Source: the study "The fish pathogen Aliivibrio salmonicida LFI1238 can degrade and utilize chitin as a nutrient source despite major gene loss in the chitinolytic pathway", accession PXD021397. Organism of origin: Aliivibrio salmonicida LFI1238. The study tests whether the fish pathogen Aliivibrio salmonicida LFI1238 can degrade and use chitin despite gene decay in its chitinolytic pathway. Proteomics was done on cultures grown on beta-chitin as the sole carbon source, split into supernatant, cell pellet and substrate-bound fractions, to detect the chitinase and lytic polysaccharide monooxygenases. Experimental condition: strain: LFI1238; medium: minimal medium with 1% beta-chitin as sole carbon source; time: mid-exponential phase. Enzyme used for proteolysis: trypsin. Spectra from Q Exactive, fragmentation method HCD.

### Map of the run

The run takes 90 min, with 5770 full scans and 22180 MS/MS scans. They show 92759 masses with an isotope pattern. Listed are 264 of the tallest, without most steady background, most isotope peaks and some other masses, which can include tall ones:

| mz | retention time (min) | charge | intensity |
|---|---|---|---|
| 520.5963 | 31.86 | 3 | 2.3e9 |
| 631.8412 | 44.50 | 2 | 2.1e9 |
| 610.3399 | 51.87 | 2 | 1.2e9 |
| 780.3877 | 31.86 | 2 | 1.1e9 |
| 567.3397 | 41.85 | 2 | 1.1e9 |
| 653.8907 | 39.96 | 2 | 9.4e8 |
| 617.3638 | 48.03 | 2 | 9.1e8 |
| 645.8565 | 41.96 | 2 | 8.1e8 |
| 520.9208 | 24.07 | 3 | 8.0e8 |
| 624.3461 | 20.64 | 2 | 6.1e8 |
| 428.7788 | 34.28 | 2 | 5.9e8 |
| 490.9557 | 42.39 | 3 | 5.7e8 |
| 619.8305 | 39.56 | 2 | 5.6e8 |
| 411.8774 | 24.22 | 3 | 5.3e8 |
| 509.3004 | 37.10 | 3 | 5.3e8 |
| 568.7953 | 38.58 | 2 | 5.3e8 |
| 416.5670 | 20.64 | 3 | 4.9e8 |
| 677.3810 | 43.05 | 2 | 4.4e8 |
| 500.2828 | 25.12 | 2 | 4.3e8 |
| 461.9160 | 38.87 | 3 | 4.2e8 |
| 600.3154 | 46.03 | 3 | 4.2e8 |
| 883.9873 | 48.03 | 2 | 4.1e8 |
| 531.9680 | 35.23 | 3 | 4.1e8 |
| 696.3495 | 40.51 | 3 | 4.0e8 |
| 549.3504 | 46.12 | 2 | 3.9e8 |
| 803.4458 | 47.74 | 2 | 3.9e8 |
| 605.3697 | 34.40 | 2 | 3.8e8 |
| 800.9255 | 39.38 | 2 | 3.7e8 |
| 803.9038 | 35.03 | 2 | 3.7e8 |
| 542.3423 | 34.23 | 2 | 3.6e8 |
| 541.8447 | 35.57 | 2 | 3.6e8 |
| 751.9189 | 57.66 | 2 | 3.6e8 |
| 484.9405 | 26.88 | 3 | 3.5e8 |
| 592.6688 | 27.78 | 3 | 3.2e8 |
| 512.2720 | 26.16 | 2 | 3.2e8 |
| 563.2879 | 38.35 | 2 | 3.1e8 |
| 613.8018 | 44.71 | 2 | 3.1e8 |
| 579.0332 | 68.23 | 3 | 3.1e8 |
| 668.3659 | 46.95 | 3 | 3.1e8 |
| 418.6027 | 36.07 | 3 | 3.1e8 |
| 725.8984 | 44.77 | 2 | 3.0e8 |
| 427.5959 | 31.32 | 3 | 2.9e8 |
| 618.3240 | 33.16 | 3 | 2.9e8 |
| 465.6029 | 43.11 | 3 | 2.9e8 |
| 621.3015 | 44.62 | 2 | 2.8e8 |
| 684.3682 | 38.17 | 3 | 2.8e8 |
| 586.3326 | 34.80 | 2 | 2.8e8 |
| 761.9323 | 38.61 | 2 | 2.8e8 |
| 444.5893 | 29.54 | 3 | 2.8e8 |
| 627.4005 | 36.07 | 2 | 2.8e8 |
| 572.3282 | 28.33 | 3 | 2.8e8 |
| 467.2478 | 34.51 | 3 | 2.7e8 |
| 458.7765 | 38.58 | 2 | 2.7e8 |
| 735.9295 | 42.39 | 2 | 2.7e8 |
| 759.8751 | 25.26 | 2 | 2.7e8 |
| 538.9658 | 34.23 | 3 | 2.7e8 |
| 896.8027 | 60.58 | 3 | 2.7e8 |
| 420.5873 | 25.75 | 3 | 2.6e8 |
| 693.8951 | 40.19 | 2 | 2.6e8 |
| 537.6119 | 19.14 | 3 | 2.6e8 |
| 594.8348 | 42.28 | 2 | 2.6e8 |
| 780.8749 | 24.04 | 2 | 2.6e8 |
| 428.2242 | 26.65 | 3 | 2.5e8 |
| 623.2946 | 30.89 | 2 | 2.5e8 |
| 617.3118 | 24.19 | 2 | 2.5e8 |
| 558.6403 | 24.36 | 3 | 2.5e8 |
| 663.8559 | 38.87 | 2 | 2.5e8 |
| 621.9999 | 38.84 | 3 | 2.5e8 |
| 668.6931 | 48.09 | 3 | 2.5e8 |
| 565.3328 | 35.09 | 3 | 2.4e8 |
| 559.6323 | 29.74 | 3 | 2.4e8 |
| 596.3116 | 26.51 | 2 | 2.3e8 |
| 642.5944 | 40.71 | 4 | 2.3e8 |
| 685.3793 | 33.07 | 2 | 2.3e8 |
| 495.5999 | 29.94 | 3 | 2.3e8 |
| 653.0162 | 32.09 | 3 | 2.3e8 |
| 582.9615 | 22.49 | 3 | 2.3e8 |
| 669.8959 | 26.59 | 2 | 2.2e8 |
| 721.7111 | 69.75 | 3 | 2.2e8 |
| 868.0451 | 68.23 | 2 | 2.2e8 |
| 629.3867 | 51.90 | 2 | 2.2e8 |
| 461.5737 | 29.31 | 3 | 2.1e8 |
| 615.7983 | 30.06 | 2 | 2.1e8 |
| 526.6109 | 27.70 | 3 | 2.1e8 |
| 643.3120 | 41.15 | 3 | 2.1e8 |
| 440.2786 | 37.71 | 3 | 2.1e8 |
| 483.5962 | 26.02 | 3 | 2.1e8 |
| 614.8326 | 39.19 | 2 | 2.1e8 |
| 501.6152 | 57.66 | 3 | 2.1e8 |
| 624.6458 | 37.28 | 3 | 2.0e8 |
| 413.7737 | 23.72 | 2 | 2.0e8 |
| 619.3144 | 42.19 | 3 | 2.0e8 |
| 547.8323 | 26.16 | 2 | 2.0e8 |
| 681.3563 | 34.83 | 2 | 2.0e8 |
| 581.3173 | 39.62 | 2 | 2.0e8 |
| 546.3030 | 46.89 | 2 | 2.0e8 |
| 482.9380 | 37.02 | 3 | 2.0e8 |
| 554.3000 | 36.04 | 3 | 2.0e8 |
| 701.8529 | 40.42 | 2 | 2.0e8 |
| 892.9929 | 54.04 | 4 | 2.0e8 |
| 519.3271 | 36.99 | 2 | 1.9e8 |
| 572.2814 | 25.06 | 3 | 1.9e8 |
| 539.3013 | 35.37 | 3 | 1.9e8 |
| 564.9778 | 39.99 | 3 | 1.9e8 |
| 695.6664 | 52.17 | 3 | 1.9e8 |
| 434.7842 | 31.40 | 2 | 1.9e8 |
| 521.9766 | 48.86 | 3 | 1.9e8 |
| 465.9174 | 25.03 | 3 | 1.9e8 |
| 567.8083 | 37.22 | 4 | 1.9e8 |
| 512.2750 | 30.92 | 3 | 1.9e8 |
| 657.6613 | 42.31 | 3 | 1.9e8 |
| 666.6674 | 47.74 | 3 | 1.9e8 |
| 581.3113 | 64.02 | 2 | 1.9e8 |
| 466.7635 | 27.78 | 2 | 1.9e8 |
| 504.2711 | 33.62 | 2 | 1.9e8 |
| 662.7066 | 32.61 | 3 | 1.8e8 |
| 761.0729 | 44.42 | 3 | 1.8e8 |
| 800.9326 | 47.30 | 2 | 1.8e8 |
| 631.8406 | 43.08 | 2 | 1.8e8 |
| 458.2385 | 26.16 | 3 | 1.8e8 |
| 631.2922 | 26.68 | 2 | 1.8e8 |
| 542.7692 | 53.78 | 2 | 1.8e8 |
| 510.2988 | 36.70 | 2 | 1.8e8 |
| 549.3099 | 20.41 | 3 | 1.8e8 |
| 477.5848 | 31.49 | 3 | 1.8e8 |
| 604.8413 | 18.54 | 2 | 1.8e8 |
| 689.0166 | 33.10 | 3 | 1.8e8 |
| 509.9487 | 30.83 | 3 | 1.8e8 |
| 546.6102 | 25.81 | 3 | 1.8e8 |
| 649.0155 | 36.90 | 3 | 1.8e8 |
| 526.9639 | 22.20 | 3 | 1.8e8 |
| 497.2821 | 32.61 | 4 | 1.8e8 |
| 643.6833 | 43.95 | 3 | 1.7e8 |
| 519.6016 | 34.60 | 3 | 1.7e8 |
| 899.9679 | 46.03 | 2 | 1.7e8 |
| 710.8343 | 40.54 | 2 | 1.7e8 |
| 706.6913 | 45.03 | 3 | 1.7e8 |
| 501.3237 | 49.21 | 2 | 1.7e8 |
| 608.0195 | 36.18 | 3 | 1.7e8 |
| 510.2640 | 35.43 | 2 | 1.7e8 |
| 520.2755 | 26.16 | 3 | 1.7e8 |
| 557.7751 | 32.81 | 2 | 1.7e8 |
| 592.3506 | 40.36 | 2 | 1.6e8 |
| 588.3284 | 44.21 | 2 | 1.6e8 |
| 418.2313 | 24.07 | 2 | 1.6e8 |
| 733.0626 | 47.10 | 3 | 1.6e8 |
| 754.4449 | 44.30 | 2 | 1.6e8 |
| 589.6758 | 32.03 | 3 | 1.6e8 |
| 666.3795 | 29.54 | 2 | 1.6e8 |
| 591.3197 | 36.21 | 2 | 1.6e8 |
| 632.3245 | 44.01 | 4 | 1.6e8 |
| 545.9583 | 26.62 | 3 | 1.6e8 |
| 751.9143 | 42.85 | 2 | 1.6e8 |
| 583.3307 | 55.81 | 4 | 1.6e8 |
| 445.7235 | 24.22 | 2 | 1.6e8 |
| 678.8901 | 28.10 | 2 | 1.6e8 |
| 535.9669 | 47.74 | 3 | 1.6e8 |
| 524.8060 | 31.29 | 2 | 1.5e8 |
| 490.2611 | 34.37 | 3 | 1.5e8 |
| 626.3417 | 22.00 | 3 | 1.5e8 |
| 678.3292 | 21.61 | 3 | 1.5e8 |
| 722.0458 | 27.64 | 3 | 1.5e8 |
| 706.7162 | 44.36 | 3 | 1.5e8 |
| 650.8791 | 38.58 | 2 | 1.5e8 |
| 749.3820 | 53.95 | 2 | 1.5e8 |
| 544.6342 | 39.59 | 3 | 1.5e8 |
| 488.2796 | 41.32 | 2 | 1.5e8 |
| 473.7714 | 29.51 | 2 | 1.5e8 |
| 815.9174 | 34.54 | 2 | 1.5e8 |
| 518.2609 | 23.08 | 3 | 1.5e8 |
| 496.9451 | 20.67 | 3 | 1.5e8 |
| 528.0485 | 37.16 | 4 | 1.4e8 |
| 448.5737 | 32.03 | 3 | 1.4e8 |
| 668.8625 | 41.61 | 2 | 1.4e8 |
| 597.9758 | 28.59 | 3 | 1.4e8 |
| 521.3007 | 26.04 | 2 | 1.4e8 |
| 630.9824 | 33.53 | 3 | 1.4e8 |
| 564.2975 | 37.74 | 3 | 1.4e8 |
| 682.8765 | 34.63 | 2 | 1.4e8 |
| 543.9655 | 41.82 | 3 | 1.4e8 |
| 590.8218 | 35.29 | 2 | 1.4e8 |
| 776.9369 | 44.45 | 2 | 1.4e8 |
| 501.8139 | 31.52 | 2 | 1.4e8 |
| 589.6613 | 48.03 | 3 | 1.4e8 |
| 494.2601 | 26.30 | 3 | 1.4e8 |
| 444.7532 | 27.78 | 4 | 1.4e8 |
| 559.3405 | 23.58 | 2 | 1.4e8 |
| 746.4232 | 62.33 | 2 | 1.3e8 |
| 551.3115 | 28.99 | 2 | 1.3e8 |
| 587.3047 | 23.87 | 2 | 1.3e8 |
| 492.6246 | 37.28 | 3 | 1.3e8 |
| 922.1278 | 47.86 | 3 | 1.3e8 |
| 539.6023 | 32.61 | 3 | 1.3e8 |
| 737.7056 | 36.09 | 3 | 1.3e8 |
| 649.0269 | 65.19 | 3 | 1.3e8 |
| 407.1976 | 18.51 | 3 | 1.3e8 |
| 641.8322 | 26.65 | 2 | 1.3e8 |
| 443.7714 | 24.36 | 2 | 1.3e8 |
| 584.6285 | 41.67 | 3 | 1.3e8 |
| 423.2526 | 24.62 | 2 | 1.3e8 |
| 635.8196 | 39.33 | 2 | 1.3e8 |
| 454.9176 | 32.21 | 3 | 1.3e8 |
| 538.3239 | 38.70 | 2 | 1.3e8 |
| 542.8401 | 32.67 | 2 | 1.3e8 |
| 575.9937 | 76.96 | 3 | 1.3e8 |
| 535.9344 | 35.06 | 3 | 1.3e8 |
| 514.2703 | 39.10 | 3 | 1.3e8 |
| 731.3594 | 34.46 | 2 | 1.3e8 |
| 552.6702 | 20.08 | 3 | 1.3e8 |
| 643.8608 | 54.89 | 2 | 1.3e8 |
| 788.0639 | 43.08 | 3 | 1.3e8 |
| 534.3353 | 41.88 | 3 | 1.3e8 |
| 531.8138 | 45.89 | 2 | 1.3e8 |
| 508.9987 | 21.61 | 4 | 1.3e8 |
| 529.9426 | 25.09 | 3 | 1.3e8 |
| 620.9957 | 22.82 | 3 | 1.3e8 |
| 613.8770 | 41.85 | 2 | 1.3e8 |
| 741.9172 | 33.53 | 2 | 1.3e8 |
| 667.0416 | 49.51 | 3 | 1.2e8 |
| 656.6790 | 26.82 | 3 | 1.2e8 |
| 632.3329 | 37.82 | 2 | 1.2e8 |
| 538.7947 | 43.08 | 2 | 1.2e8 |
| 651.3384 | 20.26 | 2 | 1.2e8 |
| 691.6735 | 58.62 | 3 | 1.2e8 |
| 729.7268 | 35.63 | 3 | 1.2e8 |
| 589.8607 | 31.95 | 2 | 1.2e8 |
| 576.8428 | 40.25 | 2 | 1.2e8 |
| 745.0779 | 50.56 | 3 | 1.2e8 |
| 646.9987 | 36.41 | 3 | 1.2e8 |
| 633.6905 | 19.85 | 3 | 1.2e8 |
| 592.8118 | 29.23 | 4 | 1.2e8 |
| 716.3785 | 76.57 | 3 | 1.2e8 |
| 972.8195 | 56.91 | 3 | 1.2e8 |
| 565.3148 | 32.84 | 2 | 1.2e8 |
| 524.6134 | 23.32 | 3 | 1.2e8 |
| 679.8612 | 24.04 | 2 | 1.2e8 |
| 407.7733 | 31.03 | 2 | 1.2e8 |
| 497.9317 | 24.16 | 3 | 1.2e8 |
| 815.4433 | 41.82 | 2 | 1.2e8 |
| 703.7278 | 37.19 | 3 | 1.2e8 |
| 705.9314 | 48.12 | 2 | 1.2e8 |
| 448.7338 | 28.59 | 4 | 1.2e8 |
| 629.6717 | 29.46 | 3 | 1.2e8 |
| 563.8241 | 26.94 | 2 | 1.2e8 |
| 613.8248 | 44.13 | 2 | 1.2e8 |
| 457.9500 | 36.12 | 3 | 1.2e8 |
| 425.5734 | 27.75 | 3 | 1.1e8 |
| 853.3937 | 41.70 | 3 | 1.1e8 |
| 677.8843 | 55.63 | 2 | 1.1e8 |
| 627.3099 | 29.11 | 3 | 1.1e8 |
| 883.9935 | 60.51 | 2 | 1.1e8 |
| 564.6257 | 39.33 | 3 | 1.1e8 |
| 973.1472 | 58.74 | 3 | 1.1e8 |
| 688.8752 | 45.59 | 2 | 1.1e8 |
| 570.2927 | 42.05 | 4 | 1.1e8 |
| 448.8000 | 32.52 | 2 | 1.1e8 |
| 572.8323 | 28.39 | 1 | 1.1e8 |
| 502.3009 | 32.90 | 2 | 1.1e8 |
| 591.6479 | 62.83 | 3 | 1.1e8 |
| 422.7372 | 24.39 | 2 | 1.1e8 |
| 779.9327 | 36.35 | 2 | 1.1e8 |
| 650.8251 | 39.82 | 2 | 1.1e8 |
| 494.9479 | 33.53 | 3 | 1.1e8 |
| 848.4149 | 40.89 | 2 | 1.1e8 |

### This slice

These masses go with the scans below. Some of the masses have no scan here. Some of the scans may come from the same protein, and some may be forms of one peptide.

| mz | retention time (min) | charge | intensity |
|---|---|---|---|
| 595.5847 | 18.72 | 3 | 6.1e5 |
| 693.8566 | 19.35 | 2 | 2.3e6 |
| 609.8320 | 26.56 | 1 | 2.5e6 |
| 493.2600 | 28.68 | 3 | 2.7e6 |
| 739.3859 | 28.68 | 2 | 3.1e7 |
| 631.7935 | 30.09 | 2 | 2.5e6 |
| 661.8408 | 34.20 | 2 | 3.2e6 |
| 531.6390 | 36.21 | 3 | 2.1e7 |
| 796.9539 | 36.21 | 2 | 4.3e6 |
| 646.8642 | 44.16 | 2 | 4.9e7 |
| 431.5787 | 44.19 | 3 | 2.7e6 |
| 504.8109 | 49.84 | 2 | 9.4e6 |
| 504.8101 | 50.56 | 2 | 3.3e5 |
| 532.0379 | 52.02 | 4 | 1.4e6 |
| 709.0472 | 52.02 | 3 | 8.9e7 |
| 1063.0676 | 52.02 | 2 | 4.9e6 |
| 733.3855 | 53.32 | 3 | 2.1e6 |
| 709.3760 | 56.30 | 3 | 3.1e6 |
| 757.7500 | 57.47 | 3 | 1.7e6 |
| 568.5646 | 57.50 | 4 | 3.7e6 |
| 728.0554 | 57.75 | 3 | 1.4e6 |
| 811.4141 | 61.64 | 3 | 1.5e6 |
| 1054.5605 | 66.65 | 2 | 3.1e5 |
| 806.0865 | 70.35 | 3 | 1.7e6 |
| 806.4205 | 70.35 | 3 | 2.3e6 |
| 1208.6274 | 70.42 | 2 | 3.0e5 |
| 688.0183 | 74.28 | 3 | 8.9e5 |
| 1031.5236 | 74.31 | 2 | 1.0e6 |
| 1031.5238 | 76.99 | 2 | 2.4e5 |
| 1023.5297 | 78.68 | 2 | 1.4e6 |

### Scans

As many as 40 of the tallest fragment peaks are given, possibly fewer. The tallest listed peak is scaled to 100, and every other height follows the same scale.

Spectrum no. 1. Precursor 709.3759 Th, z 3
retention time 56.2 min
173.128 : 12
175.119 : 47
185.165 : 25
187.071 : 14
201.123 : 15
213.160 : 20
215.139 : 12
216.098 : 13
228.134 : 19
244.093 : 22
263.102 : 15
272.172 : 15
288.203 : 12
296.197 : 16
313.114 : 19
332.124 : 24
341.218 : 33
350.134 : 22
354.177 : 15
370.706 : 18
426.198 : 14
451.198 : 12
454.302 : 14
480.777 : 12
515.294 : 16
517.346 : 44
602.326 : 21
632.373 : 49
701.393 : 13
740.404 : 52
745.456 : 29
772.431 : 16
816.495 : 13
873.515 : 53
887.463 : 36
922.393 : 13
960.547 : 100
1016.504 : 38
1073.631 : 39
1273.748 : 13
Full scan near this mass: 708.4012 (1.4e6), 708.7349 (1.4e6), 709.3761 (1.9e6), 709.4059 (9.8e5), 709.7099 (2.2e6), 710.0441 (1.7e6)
Leading candidate: FN(+0.98)SFINESLLSGAIDTLKR
Match probability: 98%
From: 6,7-dimethyl-8-ribityllumazine synthase (ribH, B6EI99)
Marked peaks: int. SL-CO 173.128 | y1 175.119 | int. SL 201.123 | int. TL 215.139 | int. SGA 216.098 | int. IN 228.134 | int. NE 244.093 | b2 263.102 | b3-H2O 332.124 | b3 350.134 | y9^2+ 480.777 | y4 517.346 | y5 632.373 | y6 745.456 | y7 816.495 | y8 873.515 | b8-H2O 922.393 | y9 960.547 | y10 1073.631 | y12 1273.748

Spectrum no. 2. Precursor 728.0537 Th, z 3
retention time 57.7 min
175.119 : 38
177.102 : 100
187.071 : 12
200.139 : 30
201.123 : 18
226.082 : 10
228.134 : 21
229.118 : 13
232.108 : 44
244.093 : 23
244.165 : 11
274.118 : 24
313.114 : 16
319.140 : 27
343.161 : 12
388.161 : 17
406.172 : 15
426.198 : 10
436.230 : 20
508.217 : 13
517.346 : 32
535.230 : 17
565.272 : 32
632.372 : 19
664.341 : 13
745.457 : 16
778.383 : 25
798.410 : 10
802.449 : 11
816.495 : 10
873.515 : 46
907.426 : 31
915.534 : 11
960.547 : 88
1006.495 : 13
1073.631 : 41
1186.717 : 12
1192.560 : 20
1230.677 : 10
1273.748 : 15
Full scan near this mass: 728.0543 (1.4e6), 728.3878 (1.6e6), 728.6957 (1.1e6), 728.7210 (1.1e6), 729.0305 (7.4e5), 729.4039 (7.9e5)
Relative to scan 1, this peptide measures about 56.03 Da heavier. Shared peaks include scan 1's y4, y5, y6, y7, y8, y9, y10 and y12. Moved by the same mass: scan 1's b2 to 319.140, b3 to 406.172.
Leading candidate: (+57.02)-FNSFINESLLSGAIDTLKR
Match probability: 75%
From: 6,7-dimethyl-8-ribityllumazine synthase (ribH, B6EI99), if the peptide is right
Marked peaks: y1 175.119 | a1 177.102 | y3-NH3^2+ 200.139 | int. SL 201.123 | int. NE-H2O 226.082 | int. IN 228.134 | int. ID 229.118 | int. NE 244.093 | b2 319.140 | b3-H2O 388.161 | b3 406.172 | y4 517.346 | b4-H2O 535.230 | y5 632.372 | y6 745.457 | y7 816.495 | y8 873.515 | y9 960.547 | y10 1073.631 | y11 1186.717 | y12 1273.748

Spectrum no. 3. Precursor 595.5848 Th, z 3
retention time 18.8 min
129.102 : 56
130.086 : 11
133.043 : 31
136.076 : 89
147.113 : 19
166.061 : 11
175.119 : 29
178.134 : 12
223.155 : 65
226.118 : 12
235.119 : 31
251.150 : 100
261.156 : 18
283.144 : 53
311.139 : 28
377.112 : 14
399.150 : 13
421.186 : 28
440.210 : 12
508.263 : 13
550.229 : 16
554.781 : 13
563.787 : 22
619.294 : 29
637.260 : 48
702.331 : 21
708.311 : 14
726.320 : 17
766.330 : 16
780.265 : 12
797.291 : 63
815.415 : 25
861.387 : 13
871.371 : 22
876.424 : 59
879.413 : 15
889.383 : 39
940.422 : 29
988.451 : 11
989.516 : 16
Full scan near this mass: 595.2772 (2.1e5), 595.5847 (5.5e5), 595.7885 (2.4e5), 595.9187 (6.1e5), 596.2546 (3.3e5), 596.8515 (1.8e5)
Leading candidate: GGTPHFEYVC(+57.02)SEC(+57.02)NK
Match probability: 99%
From: 6,7-dimethyl-8-ribityllumazine synthase (ribH, B6EI99)
Marked peaks: y1-H2O 129.102 | y1-NH3 130.086 | immonium C(cam) 133.043 | immonium Y 136.076 | y1 147.113 | y2 261.156 | int. C(+57.02)SE 377.112 | y6^2+ 399.150 | y3 421.186 | y4 550.229 | y5 637.260 | b7-H2O 708.311 | b7 726.320 | y6-NH3 780.265 | y6 797.291 | a8 861.387 | b8-H2O 871.371 | b8 889.383 | b9 988.451

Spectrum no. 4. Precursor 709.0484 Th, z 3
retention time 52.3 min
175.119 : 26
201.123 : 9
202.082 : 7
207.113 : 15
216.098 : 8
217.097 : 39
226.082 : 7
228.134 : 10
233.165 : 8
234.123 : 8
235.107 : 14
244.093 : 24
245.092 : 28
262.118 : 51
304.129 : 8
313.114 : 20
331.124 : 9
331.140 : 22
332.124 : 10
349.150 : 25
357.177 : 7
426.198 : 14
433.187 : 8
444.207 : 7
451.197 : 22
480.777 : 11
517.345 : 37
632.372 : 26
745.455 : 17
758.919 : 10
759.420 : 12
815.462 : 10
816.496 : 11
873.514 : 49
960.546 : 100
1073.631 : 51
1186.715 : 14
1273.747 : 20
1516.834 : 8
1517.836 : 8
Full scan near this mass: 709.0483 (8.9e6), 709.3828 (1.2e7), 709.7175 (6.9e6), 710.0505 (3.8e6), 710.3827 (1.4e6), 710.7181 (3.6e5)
Against scan 1, this peptide measures about 0.98 Da lighter. Shared peaks include scan 1's y5, y6, y7, y8, y9, y9^2+, y10 and y12. Moved by the same mass: scan 1's b2 to 262.118, b3 to 349.150.
Leading candidate: FNSFINESLLSGAIDTLKR
Match probability: 99%
From: 6,7-dimethyl-8-ribityllumazine synthase (ribH, B6EI99)
Marked peaks: y1 175.119 | int. SL 201.123 | int. NS 202.082 | int. SF-CO 207.113 | int. SGA 216.098 | int. SF-H2O 217.097 | int. NE-H2O 226.082 | int. IN 228.134 | a2 234.123 | int. SF 235.107 | int. NE 244.093 | b2-NH3 245.092 | b2 262.118 | int. NES-H2O 313.114 | int. NES 331.124 | b3-H2O 331.140 | b3-NH3 332.124 | b3 349.150 | int. INE 357.177 | int. INES 444.207 | y9^2+ 480.777 | y4 517.345 | y5 632.372 | y6 745.455 | y14^2+ 758.919 | y14^2+ isotope 759.420 | y15^2+ 815.462 | y7 816.496 | y8 873.514 | y9 960.546 | y10 1073.631 | y11 1186.715 | y12 1273.747 | y14 1516.834 | y14 isotope 1517.836

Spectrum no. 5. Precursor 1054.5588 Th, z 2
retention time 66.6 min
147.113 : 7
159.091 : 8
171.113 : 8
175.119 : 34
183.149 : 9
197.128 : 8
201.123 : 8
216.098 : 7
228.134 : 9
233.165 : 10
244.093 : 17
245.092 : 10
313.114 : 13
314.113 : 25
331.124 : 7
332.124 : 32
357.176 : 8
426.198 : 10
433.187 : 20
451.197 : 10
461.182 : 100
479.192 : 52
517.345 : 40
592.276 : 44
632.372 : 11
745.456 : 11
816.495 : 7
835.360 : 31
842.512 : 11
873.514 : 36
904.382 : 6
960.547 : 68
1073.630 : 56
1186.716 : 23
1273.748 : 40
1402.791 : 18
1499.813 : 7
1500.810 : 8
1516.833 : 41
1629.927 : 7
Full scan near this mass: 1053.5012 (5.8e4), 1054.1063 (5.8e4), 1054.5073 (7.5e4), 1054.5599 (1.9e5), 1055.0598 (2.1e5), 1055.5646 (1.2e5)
Against scan 4, the neutral mass is about 17.02 Da lighter. Shared peaks include scan 4's y6, y7, y8, y9, y10, y11, y12 and y14. Moved by the same mass: scan 4's b2 to 245.092, b3 to 332.124.
Leading candidate: FN(-17.03)SFINESLLSGAIDTLKR
Match probability: 75%
From: 6,7-dimethyl-8-ribityllumazine synthase (ribH, B6EI99), if the peptide is right
Marked peaks: y1 175.119 | int. SL 201.123 | int. SGA 216.098 | int. IN 228.134 | int. NE 244.093 | b2 245.092 | int. NES-H2O 313.114 | b3-H2O 314.113 | int. NES 331.124 | b3 332.124 | int. INE 357.176 | a4 451.197 | b4-H2O 461.182 | b4 479.192 | y4 517.345 | b5 592.276 | y5 632.372 | y6 745.456 | y7 816.495 | b7 835.360 | y8 873.514 | b8-H2O 904.382 | y9 960.547 | y10 1073.630 | y11 1186.716 | y12 1273.748 | y13 1402.791 | y14-NH3 1499.813 | y14-NH3 isotope 1500.810 | y14 1516.833 | y15 1629.927

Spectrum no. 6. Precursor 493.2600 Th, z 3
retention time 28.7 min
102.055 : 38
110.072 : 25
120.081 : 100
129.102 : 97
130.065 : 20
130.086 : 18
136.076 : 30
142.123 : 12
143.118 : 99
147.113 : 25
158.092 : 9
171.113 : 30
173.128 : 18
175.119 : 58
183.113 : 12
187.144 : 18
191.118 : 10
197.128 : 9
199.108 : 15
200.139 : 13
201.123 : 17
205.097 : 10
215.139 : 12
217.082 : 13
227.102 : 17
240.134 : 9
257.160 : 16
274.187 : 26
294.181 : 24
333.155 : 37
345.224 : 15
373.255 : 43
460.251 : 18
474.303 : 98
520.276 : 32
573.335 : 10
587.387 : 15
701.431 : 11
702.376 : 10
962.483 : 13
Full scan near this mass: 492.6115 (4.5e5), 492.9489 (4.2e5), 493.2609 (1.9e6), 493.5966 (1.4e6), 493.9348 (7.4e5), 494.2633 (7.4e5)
Leading candidate: FGQVSEENITVVR
Match probability: 99%
From: 6,7-dimethyl-8-ribityllumazine synthase (ribH, B6EI99)
Marked peaks: immonium E 102.055 | immonium F 120.081 | y1-NH3 158.092 | y1 175.119 | b2 205.097 | y2-NH3 257.160 | y2 274.187 | b3 333.155 | y3 373.255 | y4 474.303 | y5 587.387 | y6 701.431

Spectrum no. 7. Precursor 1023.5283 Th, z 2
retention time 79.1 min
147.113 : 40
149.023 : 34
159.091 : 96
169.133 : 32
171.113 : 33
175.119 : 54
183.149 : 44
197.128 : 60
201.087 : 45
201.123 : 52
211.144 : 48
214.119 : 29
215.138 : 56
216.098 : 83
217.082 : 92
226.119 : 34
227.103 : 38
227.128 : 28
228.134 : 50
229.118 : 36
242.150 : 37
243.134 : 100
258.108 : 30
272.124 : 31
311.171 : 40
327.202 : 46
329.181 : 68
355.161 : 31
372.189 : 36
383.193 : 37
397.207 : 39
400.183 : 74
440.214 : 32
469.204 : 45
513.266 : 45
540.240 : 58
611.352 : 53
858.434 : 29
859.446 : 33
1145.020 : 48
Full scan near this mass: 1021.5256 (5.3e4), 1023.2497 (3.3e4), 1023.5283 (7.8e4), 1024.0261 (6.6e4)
Leading candidate: GAEAALSALEMINVLSQIES
Match probability: 60%
From: 6,7-dimethyl-8-ribityllumazine synthase (ribH, B6EI99), if the peptide is right
Marked peaks: y2-H2O 217.082 | b3 258.108 | a5 372.189 | b5 400.183 | b6 513.266

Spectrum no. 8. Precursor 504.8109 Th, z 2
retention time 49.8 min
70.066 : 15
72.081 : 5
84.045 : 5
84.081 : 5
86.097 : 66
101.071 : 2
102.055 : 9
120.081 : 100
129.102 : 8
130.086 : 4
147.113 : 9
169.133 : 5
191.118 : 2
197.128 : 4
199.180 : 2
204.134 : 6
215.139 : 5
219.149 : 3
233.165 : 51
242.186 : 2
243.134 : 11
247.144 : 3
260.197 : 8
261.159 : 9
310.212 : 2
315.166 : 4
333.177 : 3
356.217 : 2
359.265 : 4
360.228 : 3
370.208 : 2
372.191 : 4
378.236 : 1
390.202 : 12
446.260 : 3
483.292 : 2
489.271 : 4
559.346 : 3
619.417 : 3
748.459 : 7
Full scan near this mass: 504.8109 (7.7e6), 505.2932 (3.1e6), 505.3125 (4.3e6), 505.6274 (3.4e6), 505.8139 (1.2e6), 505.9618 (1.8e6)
Leading candidate: FIEIFVLK
Match probability: 99%
From: 23S rRNA (guanosine-2'-O-)-methyltransferase RlmB (rlmB, B6EMP7)
Marked peaks: immonium V 72.081 | immonium E-H2O 84.045 | immonium K-NH3 84.081 | immonium L/I 86.097 | immonium E 102.055 | immonium F 120.081 | y1-H2O 129.102 | y1-NH3 130.086 | y1 147.113 | int. IE-CO 215.139 | int. FV-CO 219.149 | a2 233.165 | y2-H2O 242.186 | int. IE 243.134 | int. FV 247.144 | y2 260.197 | b2 261.159 | y5^2+ 310.212 | int. IEI 356.217 | y3 359.265 | int. IFV 360.228 | b3-H2O 372.191 | b3 390.202 | int. EIFV 489.271 | y5 619.417 | y6 748.459
Further peaks fit a co-eluting peptide: LGIQAFEPVLIEGK (3+), giving y2 204.134 | y3 333.177 | y4 446.260 | b5 483.292 | y5 559.346

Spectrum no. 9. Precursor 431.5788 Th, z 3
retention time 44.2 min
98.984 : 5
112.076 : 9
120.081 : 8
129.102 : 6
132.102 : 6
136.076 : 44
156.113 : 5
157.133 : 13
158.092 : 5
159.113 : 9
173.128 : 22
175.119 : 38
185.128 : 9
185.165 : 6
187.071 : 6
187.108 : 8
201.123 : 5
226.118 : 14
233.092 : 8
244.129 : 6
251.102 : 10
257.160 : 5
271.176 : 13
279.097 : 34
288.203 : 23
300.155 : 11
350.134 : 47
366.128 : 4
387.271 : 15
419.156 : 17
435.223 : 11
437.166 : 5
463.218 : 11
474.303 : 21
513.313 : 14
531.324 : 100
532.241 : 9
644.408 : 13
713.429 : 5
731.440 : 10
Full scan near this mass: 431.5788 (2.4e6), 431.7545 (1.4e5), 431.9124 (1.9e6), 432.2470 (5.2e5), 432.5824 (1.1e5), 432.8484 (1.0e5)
Leading candidate: YDAIVSLGSVIR
Match probability: 99%
From: 6,7-dimethyl-8-ribityllumazine synthase (ribH, B6EI99)
Marked peaks: immonium Y 136.076 | int. AI-CO 157.133 | y1-NH3 158.092 | int. VS-CO 159.113 | int. SL-CO 173.128 | y1 175.119 | int. AI 185.128 | int. DA 187.071 | int. VS 187.108 | int. SL 201.123 | int. GSV-H2O 226.118 | int. GSV 244.129 | a2 251.102 | y5-H2O^2+ 257.160 | y2-NH3 271.176 | b2 279.097 | y2 288.203 | int. DAI 300.155 | b3 350.134 | y3 387.271 | a4 435.223 | b4 463.218 | y4 474.303 | y5-H2O 513.313 | y5 531.324 | y6 644.408 | y7-H2O 713.429 | y7 731.440

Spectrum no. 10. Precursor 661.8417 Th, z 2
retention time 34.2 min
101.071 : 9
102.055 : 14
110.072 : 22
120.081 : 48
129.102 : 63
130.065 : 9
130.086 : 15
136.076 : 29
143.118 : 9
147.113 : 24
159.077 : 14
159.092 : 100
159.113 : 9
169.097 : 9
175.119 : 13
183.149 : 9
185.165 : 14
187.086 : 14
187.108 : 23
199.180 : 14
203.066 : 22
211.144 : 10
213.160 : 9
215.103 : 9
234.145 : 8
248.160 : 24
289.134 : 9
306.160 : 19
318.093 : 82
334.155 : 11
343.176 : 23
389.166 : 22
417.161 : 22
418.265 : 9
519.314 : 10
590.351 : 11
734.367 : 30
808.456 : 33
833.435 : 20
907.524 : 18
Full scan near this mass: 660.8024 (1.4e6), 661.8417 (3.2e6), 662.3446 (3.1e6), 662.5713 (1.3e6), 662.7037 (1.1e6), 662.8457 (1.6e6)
Leading candidate: GVWFVGTAGEATK
Match probability: 90%
From: 23S rRNA (guanosine-2'-O-)-methyltransferase RlmB (rlmB, B6EMP7)
Marked peaks: immonium E 102.055 | immonium F 120.081 | a2 129.102 | y1-NH3 130.086 | y1 147.113 | int. GT 159.077 | immonium W 159.092 | y2 248.160 | int. WF-CO 306.160 | int. WF 334.155 | b3 343.176 | y8 734.367 | y9 833.435

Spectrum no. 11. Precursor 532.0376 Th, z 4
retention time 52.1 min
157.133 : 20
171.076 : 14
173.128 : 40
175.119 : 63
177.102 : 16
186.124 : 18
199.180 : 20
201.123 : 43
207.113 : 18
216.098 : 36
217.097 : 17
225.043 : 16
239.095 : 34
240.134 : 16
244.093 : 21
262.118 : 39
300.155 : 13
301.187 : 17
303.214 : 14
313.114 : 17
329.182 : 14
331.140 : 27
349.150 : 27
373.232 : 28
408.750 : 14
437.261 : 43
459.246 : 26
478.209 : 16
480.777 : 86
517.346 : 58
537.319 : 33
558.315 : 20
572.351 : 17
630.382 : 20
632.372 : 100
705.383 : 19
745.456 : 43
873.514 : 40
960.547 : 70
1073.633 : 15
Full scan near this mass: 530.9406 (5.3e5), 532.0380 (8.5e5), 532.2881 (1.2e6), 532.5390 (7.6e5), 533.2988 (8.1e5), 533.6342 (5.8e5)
Same neutral mass as scan 4, at another charge and at about the same time. The peaks in common include scan 4's y1, y4, y5, y6, y8, y9, y9^2+ and y10.
Leading candidate: FNSFINESLLSGAIDTLKR
Match probability: 99%
From: 6,7-dimethyl-8-ribityllumazine synthase (ribH, B6EI99)
Marked peaks: int. SL-CO 173.128 | y1 175.119 | int. SL 201.123 | int. SGA 216.098 | int. NE 244.093 | b2 262.118 | int. AID 300.155 | y2 303.214 | int. LSGA 329.182 | b3-H2O 331.140 | b3 349.150 | y6^2+ 373.232 | y7^2+ 408.750 | y8^2+ 437.261 | b4-H2O 478.209 | y9^2+ 480.777 | y4 517.346 | y10^2+ 537.319 | y5 632.372 | y6 745.456 | y8 873.514 | y9 960.547 | y10 1073.633

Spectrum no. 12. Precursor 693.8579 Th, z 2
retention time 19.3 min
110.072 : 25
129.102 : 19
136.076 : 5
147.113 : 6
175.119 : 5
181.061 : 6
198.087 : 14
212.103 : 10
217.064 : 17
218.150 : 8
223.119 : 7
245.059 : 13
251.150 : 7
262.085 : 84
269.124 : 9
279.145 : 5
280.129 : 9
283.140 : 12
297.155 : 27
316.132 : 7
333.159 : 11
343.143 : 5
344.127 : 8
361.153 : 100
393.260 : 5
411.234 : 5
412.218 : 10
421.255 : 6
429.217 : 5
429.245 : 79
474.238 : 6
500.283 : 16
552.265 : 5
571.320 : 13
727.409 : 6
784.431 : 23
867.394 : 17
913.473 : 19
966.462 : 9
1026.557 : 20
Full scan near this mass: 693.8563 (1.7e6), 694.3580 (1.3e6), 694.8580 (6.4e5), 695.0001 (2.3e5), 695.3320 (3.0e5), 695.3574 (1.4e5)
Leading candidate: M(+15.99)NVIEGGVAAPNAK
Match probability: 99%
From: 6,7-dimethyl-8-ribityllumazine synthase (ribH, B6EI99)
Marked peaks: y1-H2O 129.102 | y1 147.113 | b2-CH4SO 198.087 | int. PN 212.103 | y2 218.150 | b2-NH3 245.059 | b2 262.085 | int. APN 283.140 | b3-CH4SO 297.155 | a3 333.159 | b3-H2O 343.143 | b3-NH3 344.127 | b3 361.153 | y4-H2O 411.234 | y4-NH3 412.218 | y4 429.245 | b4 474.238 | y5 500.283 | y6 571.320 | y8 727.409 | y9 784.431 | y10 913.473 | y11 1026.557

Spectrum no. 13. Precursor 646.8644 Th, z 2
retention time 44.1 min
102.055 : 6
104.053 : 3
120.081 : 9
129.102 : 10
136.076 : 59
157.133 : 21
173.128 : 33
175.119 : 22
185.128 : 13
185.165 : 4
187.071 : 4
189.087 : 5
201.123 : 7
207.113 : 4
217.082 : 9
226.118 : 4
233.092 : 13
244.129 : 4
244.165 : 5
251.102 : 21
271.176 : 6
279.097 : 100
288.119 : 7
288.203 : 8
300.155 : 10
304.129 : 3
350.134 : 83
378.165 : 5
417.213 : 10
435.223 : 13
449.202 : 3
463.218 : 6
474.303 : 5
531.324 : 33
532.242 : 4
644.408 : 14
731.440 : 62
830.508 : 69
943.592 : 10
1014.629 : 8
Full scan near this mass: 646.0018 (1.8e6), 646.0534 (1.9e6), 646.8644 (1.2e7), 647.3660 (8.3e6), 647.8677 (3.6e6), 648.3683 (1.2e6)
The same neutral mass as scan 9, at another charge and at about the same time. The peaks in common include scan 9's b3, b4, y1, y2, y4, y5, y6 and y7.
Leading candidate: YDAIVSLGSVIR
Match probability: 99%
From: 6,7-dimethyl-8-ribityllumazine synthase (ribH, B6EI99)
Marked peaks: immonium Y 136.076 | int. AI-CO 157.133 | int. SL-CO 173.128 | y1 175.119 | int. AI 185.128 | int. DA 187.071 | int. SL 201.123 | int. GSV-H2O 226.118 | int. GSV 244.129 | a2 251.102 | y2-NH3 271.176 | b2 279.097 | y2 288.203 | int. DAI 300.155 | b3 350.134 | a4 435.223 | b4 463.218 | y4 474.303 | y5 531.324 | y6 644.408 | y7 731.440 | y8 830.508 | y9 943.592 | y10 1014.629

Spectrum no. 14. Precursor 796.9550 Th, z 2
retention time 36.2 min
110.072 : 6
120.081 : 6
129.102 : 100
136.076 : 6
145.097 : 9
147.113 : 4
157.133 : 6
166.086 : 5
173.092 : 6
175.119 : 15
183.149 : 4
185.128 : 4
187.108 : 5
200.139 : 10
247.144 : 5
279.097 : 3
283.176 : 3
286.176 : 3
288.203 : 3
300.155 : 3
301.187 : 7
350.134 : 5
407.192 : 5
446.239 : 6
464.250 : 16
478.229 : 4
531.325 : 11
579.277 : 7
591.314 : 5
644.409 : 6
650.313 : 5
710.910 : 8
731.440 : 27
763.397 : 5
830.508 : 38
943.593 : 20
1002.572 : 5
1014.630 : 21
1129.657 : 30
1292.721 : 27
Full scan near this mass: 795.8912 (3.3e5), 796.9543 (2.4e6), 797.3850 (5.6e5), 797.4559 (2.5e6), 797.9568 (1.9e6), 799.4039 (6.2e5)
Relative to scan 9, this peptide measures about 300.18 Da heavier. The peaks in common include scan 9's y1, y2, y5, y6 and y7. Moved by the same mass: scan 9's b2 to 579.277 (b5 here), b3 to 650.313 (b6 here), b4 to 763.397 (b7 here).
Leading candidate: TAKYDAIVSLGSVIR
Match probability: 99%
From: 6,7-dimethyl-8-ribityllumazine synthase (ribH, B6EI99)
Marked peaks: immonium Y 136.076 | a2 145.097 | int. AI-CO 157.133 | b2 173.092 | y1 175.119 | int. AI 185.128 | int. VS 187.108 | int. AK 200.139 | int. YD 279.097 | b3-H2O 283.176 | y2 288.203 | int. DAI 300.155 | b3 301.187 | int. YDA 350.134 | int. KYD 407.192 | b4-H2O 446.239 | b4 464.250 | int. AKYD 478.229 | y5 531.325 | b5 579.277 | y6 644.409 | b6 650.313 | y13^2+ 710.910 | y7 731.440 | b7 763.397 | y8 830.508 | y9 943.593 | y10 1014.630 | y11 1129.657 | y12 1292.721

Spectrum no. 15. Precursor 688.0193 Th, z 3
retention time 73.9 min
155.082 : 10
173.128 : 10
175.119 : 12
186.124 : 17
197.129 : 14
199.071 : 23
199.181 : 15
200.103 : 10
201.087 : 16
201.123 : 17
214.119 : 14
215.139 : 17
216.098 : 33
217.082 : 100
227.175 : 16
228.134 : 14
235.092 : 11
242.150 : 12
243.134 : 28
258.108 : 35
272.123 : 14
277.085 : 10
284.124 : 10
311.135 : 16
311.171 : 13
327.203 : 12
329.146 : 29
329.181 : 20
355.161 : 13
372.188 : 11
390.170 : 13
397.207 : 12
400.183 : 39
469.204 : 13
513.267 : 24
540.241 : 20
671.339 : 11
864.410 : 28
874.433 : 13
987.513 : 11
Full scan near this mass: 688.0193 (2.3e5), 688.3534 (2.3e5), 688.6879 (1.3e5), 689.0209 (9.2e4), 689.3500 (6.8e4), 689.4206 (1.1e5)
Leading candidate: GAEAALSALEM(+15.99)INVLSQIES
Match probability: 90%
From: 6,7-dimethyl-8-ribityllumazine synthase (ribH, B6EI99)
Marked peaks: y2-H2O 217.082 | y2 235.092 | b3 258.108 | int. AEA 272.123 | b4-H2O 311.135 | int. LSQ-H2O 311.171 | int. INV 327.203 | b4 329.146 | int. LSQ 329.181 | a5 372.188 | int. LEM(+15.99) 390.170 | b5 400.183 | b6 513.267 | b8 671.339

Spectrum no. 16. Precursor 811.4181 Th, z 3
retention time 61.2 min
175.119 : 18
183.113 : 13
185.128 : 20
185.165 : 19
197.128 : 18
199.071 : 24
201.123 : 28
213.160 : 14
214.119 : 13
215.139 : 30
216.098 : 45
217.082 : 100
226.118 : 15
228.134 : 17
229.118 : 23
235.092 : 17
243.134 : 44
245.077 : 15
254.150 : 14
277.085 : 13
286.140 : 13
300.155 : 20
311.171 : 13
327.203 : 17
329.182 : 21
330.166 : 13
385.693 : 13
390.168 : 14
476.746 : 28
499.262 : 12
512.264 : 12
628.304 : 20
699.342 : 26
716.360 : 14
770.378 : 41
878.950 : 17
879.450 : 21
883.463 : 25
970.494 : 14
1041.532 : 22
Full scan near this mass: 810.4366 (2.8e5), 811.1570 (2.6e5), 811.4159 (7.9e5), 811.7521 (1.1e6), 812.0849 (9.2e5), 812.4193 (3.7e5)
Compared with scan 15, the neutral mass is about 370.20 Da heavier. Recurring here: scan 15's y2. Moved by the same mass: that scan's b3 to 628.304 (b7 here), b4 to 699.342 (b8 here), b5 to 770.378 (b9 here), b6 to 883.463 (b10 here), b8 to 1041.532 (b12 here).
Leading candidate: AGNKGAEAALSALEM(+15.99)INVLSQIES
Match probability: 90%
From: 6,7-dimethyl-8-ribityllumazine synthase (ribH, B6EI99)
Marked peaks: int. LS-H2O 183.113 | int. AL 185.128 | int. VL-CO 185.165 | int. LS 201.123 | int. VL 213.160 | int. NV 214.119 | int. LE-CO 215.139 | int. SQ 216.098 | y2-H2O 217.082 | int. IN 228.134 | y2 235.092 | int. LE 243.134 | int. EM(+15.99) 277.085 | int. LSQ-H2O 311.171 | int. INV 327.203 | int. LSQ 329.182 | y3-H2O 330.166 | b9^2+ 385.693 | int. LEM(+15.99) 390.168 | b11-H2O^2+ 476.746 | b6 499.262 | b12-H2O^2+ 512.264 | b7 628.304 | b8 699.342 | b9 770.378 | b18^2+ 878.950 | b18^2+ isotope 879.450 | b10 883.463 | b11 970.494 | b12 1041.532

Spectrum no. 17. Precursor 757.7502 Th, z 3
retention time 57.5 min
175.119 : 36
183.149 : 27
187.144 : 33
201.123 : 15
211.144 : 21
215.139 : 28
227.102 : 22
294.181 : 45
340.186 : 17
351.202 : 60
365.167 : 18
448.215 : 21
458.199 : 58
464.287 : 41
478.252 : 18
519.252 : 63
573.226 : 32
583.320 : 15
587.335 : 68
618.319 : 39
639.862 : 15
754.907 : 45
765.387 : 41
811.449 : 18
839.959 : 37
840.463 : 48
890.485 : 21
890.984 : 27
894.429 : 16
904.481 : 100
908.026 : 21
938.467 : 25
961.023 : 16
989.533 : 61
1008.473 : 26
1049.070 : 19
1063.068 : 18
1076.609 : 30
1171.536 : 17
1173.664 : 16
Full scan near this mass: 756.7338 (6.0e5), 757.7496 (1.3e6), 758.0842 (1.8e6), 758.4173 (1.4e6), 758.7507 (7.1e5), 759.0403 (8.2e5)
Leading candidate: GREDDRLLPIITELGELGFK
Match probability: 99%
From: 23S rRNA (guanosine-2'-O-)-methyltransferase RlmB (rlmB, B6EMP7)
Marked peaks: int. LP-CO 183.149 | int. IT-CO 187.144 | int. LP 211.144 | int. IT 215.139 | y2 294.181 | y3 351.202 | b6^2+ 365.167 | b4 458.199 | y4 464.287 | b8^2+ 478.252 | b5 573.226 | b10^2+ 583.320 | b11^2+ 639.862 | b13^2+ 754.907 | b14^2+ 811.449 | b15^2+ 839.959 | b15^2+ isotope 840.463 | b16^2+ 904.481 | b8-NH3 938.467 | b17^2+ 961.023 | b18^2+ 989.533 | b19^2+ 1063.068

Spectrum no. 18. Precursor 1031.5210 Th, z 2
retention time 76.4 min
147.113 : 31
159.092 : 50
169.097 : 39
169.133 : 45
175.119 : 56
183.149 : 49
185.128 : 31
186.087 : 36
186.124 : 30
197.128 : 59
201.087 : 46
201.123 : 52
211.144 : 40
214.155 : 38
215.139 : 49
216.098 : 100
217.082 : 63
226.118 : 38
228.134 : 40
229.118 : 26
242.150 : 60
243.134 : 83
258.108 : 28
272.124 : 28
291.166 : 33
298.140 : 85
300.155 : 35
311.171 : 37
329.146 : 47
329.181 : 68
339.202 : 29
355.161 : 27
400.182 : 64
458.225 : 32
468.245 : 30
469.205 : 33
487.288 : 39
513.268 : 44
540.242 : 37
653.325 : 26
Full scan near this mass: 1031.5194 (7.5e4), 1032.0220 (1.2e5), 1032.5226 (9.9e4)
Same neutral mass as scan 15, at another charge, but 2 min later. Recurring here: that scan's b3, b4, b5 and b6.
Leading candidate: GAEAALSALEM(+15.99)INVLSQIES
Match probability: 60%
From: 6,7-dimethyl-8-ribityllumazine synthase (ribH, B6EI99), if the peptide is right
Marked peaks: y2-H2O 217.082 | b3 258.108 | b4 329.146 | b5 400.182 | y4-H2O 458.225 | b6 513.268 | b8-H2O 653.325

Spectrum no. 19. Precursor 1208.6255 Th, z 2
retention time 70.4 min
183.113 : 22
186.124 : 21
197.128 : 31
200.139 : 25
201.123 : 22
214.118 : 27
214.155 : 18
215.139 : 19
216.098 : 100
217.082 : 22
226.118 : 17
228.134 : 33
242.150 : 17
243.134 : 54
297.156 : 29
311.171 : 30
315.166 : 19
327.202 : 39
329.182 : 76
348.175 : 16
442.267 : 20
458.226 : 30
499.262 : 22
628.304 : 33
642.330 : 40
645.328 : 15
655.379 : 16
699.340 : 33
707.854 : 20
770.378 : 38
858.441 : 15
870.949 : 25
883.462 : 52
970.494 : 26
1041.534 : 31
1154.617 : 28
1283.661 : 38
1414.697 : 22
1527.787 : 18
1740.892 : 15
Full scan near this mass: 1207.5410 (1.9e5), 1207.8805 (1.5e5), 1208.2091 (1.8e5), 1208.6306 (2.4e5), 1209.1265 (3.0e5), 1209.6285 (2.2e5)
Compared with scan 16, this peptide measures about 16.00 Da lighter. Shared peaks include that scan's b6, b7, b8, b9, b10, b11 and b12. Moved by the same mass, divided by the ion's charge: scan 16's b18^2+ to 870.949.
Leading candidate: AGNKGAEAALSALEMINVLSQIES
Match probability: 99%
From: 6,7-dimethyl-8-ribityllumazine synthase (ribH, B6EI99)
Marked peaks: int. LS-H2O 183.113 | int. KG 186.124 | int. IN-CO 200.139 | int. LS 201.123 | int. NV 214.118 | int. QI-CO 214.155 | int. LE-CO 215.139 | int. SQ 216.098 | y2-H2O 217.082 | int. IN 228.134 | int. QI 242.150 | int. LE 243.134 | int. LSQ-H2O 311.171 | int. INV 327.202 | int. LSQ 329.182 | y3 348.175 | int. LSQI 442.267 | y4-H2O 458.226 | b6 499.262 | b7 628.304 | b14^2+ 642.330 | b8 699.340 | b15^2+ 707.854 | b9 770.378 | b18^2+ 870.949 | b10 883.462 | b11 970.494 | b12 1041.534 | b13 1154.617 | b14 1283.661 | b15 1414.697 | b16 1527.787 | b18 1740.892

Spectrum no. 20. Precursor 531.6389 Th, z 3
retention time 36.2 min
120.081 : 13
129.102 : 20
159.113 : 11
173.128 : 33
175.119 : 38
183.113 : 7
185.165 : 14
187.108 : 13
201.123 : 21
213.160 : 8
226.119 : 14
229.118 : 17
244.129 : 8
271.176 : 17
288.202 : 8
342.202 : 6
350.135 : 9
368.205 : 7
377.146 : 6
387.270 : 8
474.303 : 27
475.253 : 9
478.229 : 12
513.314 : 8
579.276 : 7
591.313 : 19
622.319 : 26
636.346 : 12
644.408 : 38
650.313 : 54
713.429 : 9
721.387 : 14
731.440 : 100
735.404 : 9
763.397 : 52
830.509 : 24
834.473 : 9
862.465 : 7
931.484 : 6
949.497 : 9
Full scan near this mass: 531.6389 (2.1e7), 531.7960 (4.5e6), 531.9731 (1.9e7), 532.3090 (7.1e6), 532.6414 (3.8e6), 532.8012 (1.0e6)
Same neutral mass as scan 14, in a different charge state and at about the same time. Recurring here: that scan's b5, b6, b7, y1, y2, y6, y7 and y8.
Leading candidate: TAKYDAIVSLGSVIR
Match probability: 99%
From: 6,7-dimethyl-8-ribityllumazine synthase (ribH, B6EI99)
Marked peaks: int. VS-CO 159.113 | int. SL-CO 173.128 | y1 175.119 | int. SL-H2O 183.113 | int. IV-CO 185.165 | int. VS 187.108 | int. SL 201.123 | int. IV 213.160 | int. GSV-H2O 226.119 | int. GSV 244.129 | y2-NH3 271.176 | y2 288.202 | int. YDA 350.135 | y3 387.270 | y4 474.303 | b9^2+ 475.253 | int. AKYD 478.229 | y5-H2O 513.314 | b5 579.276 | a6 622.319 | y6 644.408 | b6 650.313 | y7-H2O 713.429 | y7 731.440 | a7 735.404 | b7 763.397 | y8 830.509 | a8 834.473 | b8 862.465 | b9-H2O 931.484 | b9 949.497

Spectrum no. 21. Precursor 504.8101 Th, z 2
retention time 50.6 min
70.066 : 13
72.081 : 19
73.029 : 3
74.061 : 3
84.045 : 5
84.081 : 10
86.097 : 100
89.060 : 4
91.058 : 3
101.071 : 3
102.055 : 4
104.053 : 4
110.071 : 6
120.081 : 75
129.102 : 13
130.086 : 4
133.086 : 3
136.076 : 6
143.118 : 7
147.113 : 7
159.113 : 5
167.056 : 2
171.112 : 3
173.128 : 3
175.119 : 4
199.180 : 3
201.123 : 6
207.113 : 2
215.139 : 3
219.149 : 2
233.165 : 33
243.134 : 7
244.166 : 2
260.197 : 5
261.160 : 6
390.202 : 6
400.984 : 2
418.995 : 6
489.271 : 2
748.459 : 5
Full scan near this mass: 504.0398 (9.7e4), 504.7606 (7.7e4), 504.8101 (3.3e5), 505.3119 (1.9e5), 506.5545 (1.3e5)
Same precursor as scan 8. The peaks in common include scan 8's b2, b3, y1, y2 and y6.
Leading candidate: FIEIFVLK
Match probability: 98%
From: 23S rRNA (guanosine-2'-O-)-methyltransferase RlmB (rlmB, B6EMP7)
Marked peaks: immonium V 72.081 | immonium E-H2O 84.045 | immonium K-NH3 84.081 | immonium L/I 86.097 | immonium E 102.055 | immonium F 120.081 | y1-H2O 129.102 | y1-NH3 130.086 | y1 147.113 | int. IE-CO 215.139 | a2 233.165 | int. IE 243.134 | y2 260.197 | b2 261.160 | b3 390.202 | int. EIFV 489.271 | y6 748.459

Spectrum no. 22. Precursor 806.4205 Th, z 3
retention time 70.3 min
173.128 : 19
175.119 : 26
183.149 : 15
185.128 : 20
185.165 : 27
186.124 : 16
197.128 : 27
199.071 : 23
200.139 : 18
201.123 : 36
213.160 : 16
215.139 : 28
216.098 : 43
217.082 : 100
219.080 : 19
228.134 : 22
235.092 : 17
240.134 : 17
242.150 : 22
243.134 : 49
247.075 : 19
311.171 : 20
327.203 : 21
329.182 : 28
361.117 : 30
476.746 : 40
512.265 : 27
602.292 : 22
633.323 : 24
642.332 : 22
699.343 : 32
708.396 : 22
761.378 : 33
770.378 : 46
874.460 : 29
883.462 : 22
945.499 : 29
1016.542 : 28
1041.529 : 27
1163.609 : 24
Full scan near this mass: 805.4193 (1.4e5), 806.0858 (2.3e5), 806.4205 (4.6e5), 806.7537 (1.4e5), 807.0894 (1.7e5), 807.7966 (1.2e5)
Leading candidate: AGNKGAEAALSALEMINVLSQIES with an M+1 precursor
Match probability: 90%
From: 6,7-dimethyl-8-ribityllumazine synthase (ribH, B6EI99)
Marked peaks: y2-H2O 217.082 | y2 235.092 | int. LSQ-H2O 311.171 | int. INV 327.203 | int. LSQ 329.182 | b11-H2O^2+ 476.746 | b12-H2O^2+ 512.265 | b14-H2O^2+ 633.323 | b14^2+ 642.332 | b8 699.343 | b9 770.378 | b10 883.462 | b12 1041.529

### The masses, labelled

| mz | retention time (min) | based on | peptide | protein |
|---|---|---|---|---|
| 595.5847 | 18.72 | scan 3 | GGTPHFEYVC(+57.02)SEC(+57.02)NK | ribH |
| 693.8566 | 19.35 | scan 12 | M(+15.99)NVIEGGVAAPNAK | ribH |
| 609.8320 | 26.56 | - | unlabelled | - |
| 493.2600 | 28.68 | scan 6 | FGQVSEENITVVR | ribH |
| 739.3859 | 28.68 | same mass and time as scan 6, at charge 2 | FGQVSEENITVVR | ribH |
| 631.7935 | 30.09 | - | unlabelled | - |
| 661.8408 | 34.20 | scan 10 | GVWFVGTAGEATK | rlmB |
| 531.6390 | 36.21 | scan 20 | TAKYDAIVSLGSVIR | ribH |
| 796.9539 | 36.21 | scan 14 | TAKYDAIVSLGSVIR | ribH |
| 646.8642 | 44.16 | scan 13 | YDAIVSLGSVIR | ribH |
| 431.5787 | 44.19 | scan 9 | YDAIVSLGSVIR | ribH |
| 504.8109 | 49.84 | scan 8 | FIEIFVLK | rlmB |
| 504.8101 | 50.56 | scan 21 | FIEIFVLK | rlmB |
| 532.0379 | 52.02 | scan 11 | FNSFINESLLSGAIDTLKR | ribH |
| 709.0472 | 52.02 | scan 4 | FNSFINESLLSGAIDTLKR | ribH |
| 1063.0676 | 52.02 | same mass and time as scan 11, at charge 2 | FNSFINESLLSGAIDTLKR | ribH |
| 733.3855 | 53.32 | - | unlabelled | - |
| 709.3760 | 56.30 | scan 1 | FN(+0.98)SFINESLLSGAIDTLKR | ribH |
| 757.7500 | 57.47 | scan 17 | GREDDRLLPIITELGELGFK | rlmB |
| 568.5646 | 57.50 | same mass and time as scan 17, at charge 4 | GREDDRLLPIITELGELGFK | rlmB |
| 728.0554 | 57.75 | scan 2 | (+57.02)-FNSFINESLLSGAIDTLKR (uncertain) | ribH, if the peptide is right |
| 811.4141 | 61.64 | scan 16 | AGNKGAEAALSALEM(+15.99)INVLSQIES | ribH |
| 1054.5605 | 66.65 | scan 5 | FN(-17.03)SFINESLLSGAIDTLKR (uncertain) | ribH, if the peptide is right |
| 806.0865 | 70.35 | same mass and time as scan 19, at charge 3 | AGNKGAEAALSALEMINVLSQIES | ribH |
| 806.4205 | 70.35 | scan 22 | AGNKGAEAALSALEMINVLSQIES with an M+1 precursor | ribH |
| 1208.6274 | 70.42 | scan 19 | AGNKGAEAALSALEMINVLSQIES | ribH |
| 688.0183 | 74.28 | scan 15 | GAEAALSALEM(+15.99)INVLSQIES | ribH |
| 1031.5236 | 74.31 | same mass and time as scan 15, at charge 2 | GAEAALSALEM(+15.99)INVLSQIES | ribH |
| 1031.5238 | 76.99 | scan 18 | GAEAALSALEM(+15.99)INVLSQIES (uncertain) | ribH, if the peptide is right |
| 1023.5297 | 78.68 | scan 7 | GAEAALSALEMINVLSQIES (uncertain) | ribH, if the peptide is right |

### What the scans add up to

- Scans 1, 3, 4, 6, 9, 11, 12, 13, 14, 15, 16, 19, 20 and 22: 8 peptides of 6,7-dimethyl-8-ribityllumazine synthase (ribH, B6EI99). These scans cover residues 1-14, 22-53, 70-99 and 133-156 of its 156 residues. Scans 2, 5, 7 and 18 may belong here too.
- Scans 8, 10, 17 and 21: 3 peptides of 23S rRNA (guanosine-2'-O-)-methyltransferase RlmB (rlmB, B6EMP7). These scans cover residues 23-50 and 169-181 of its 247 residues.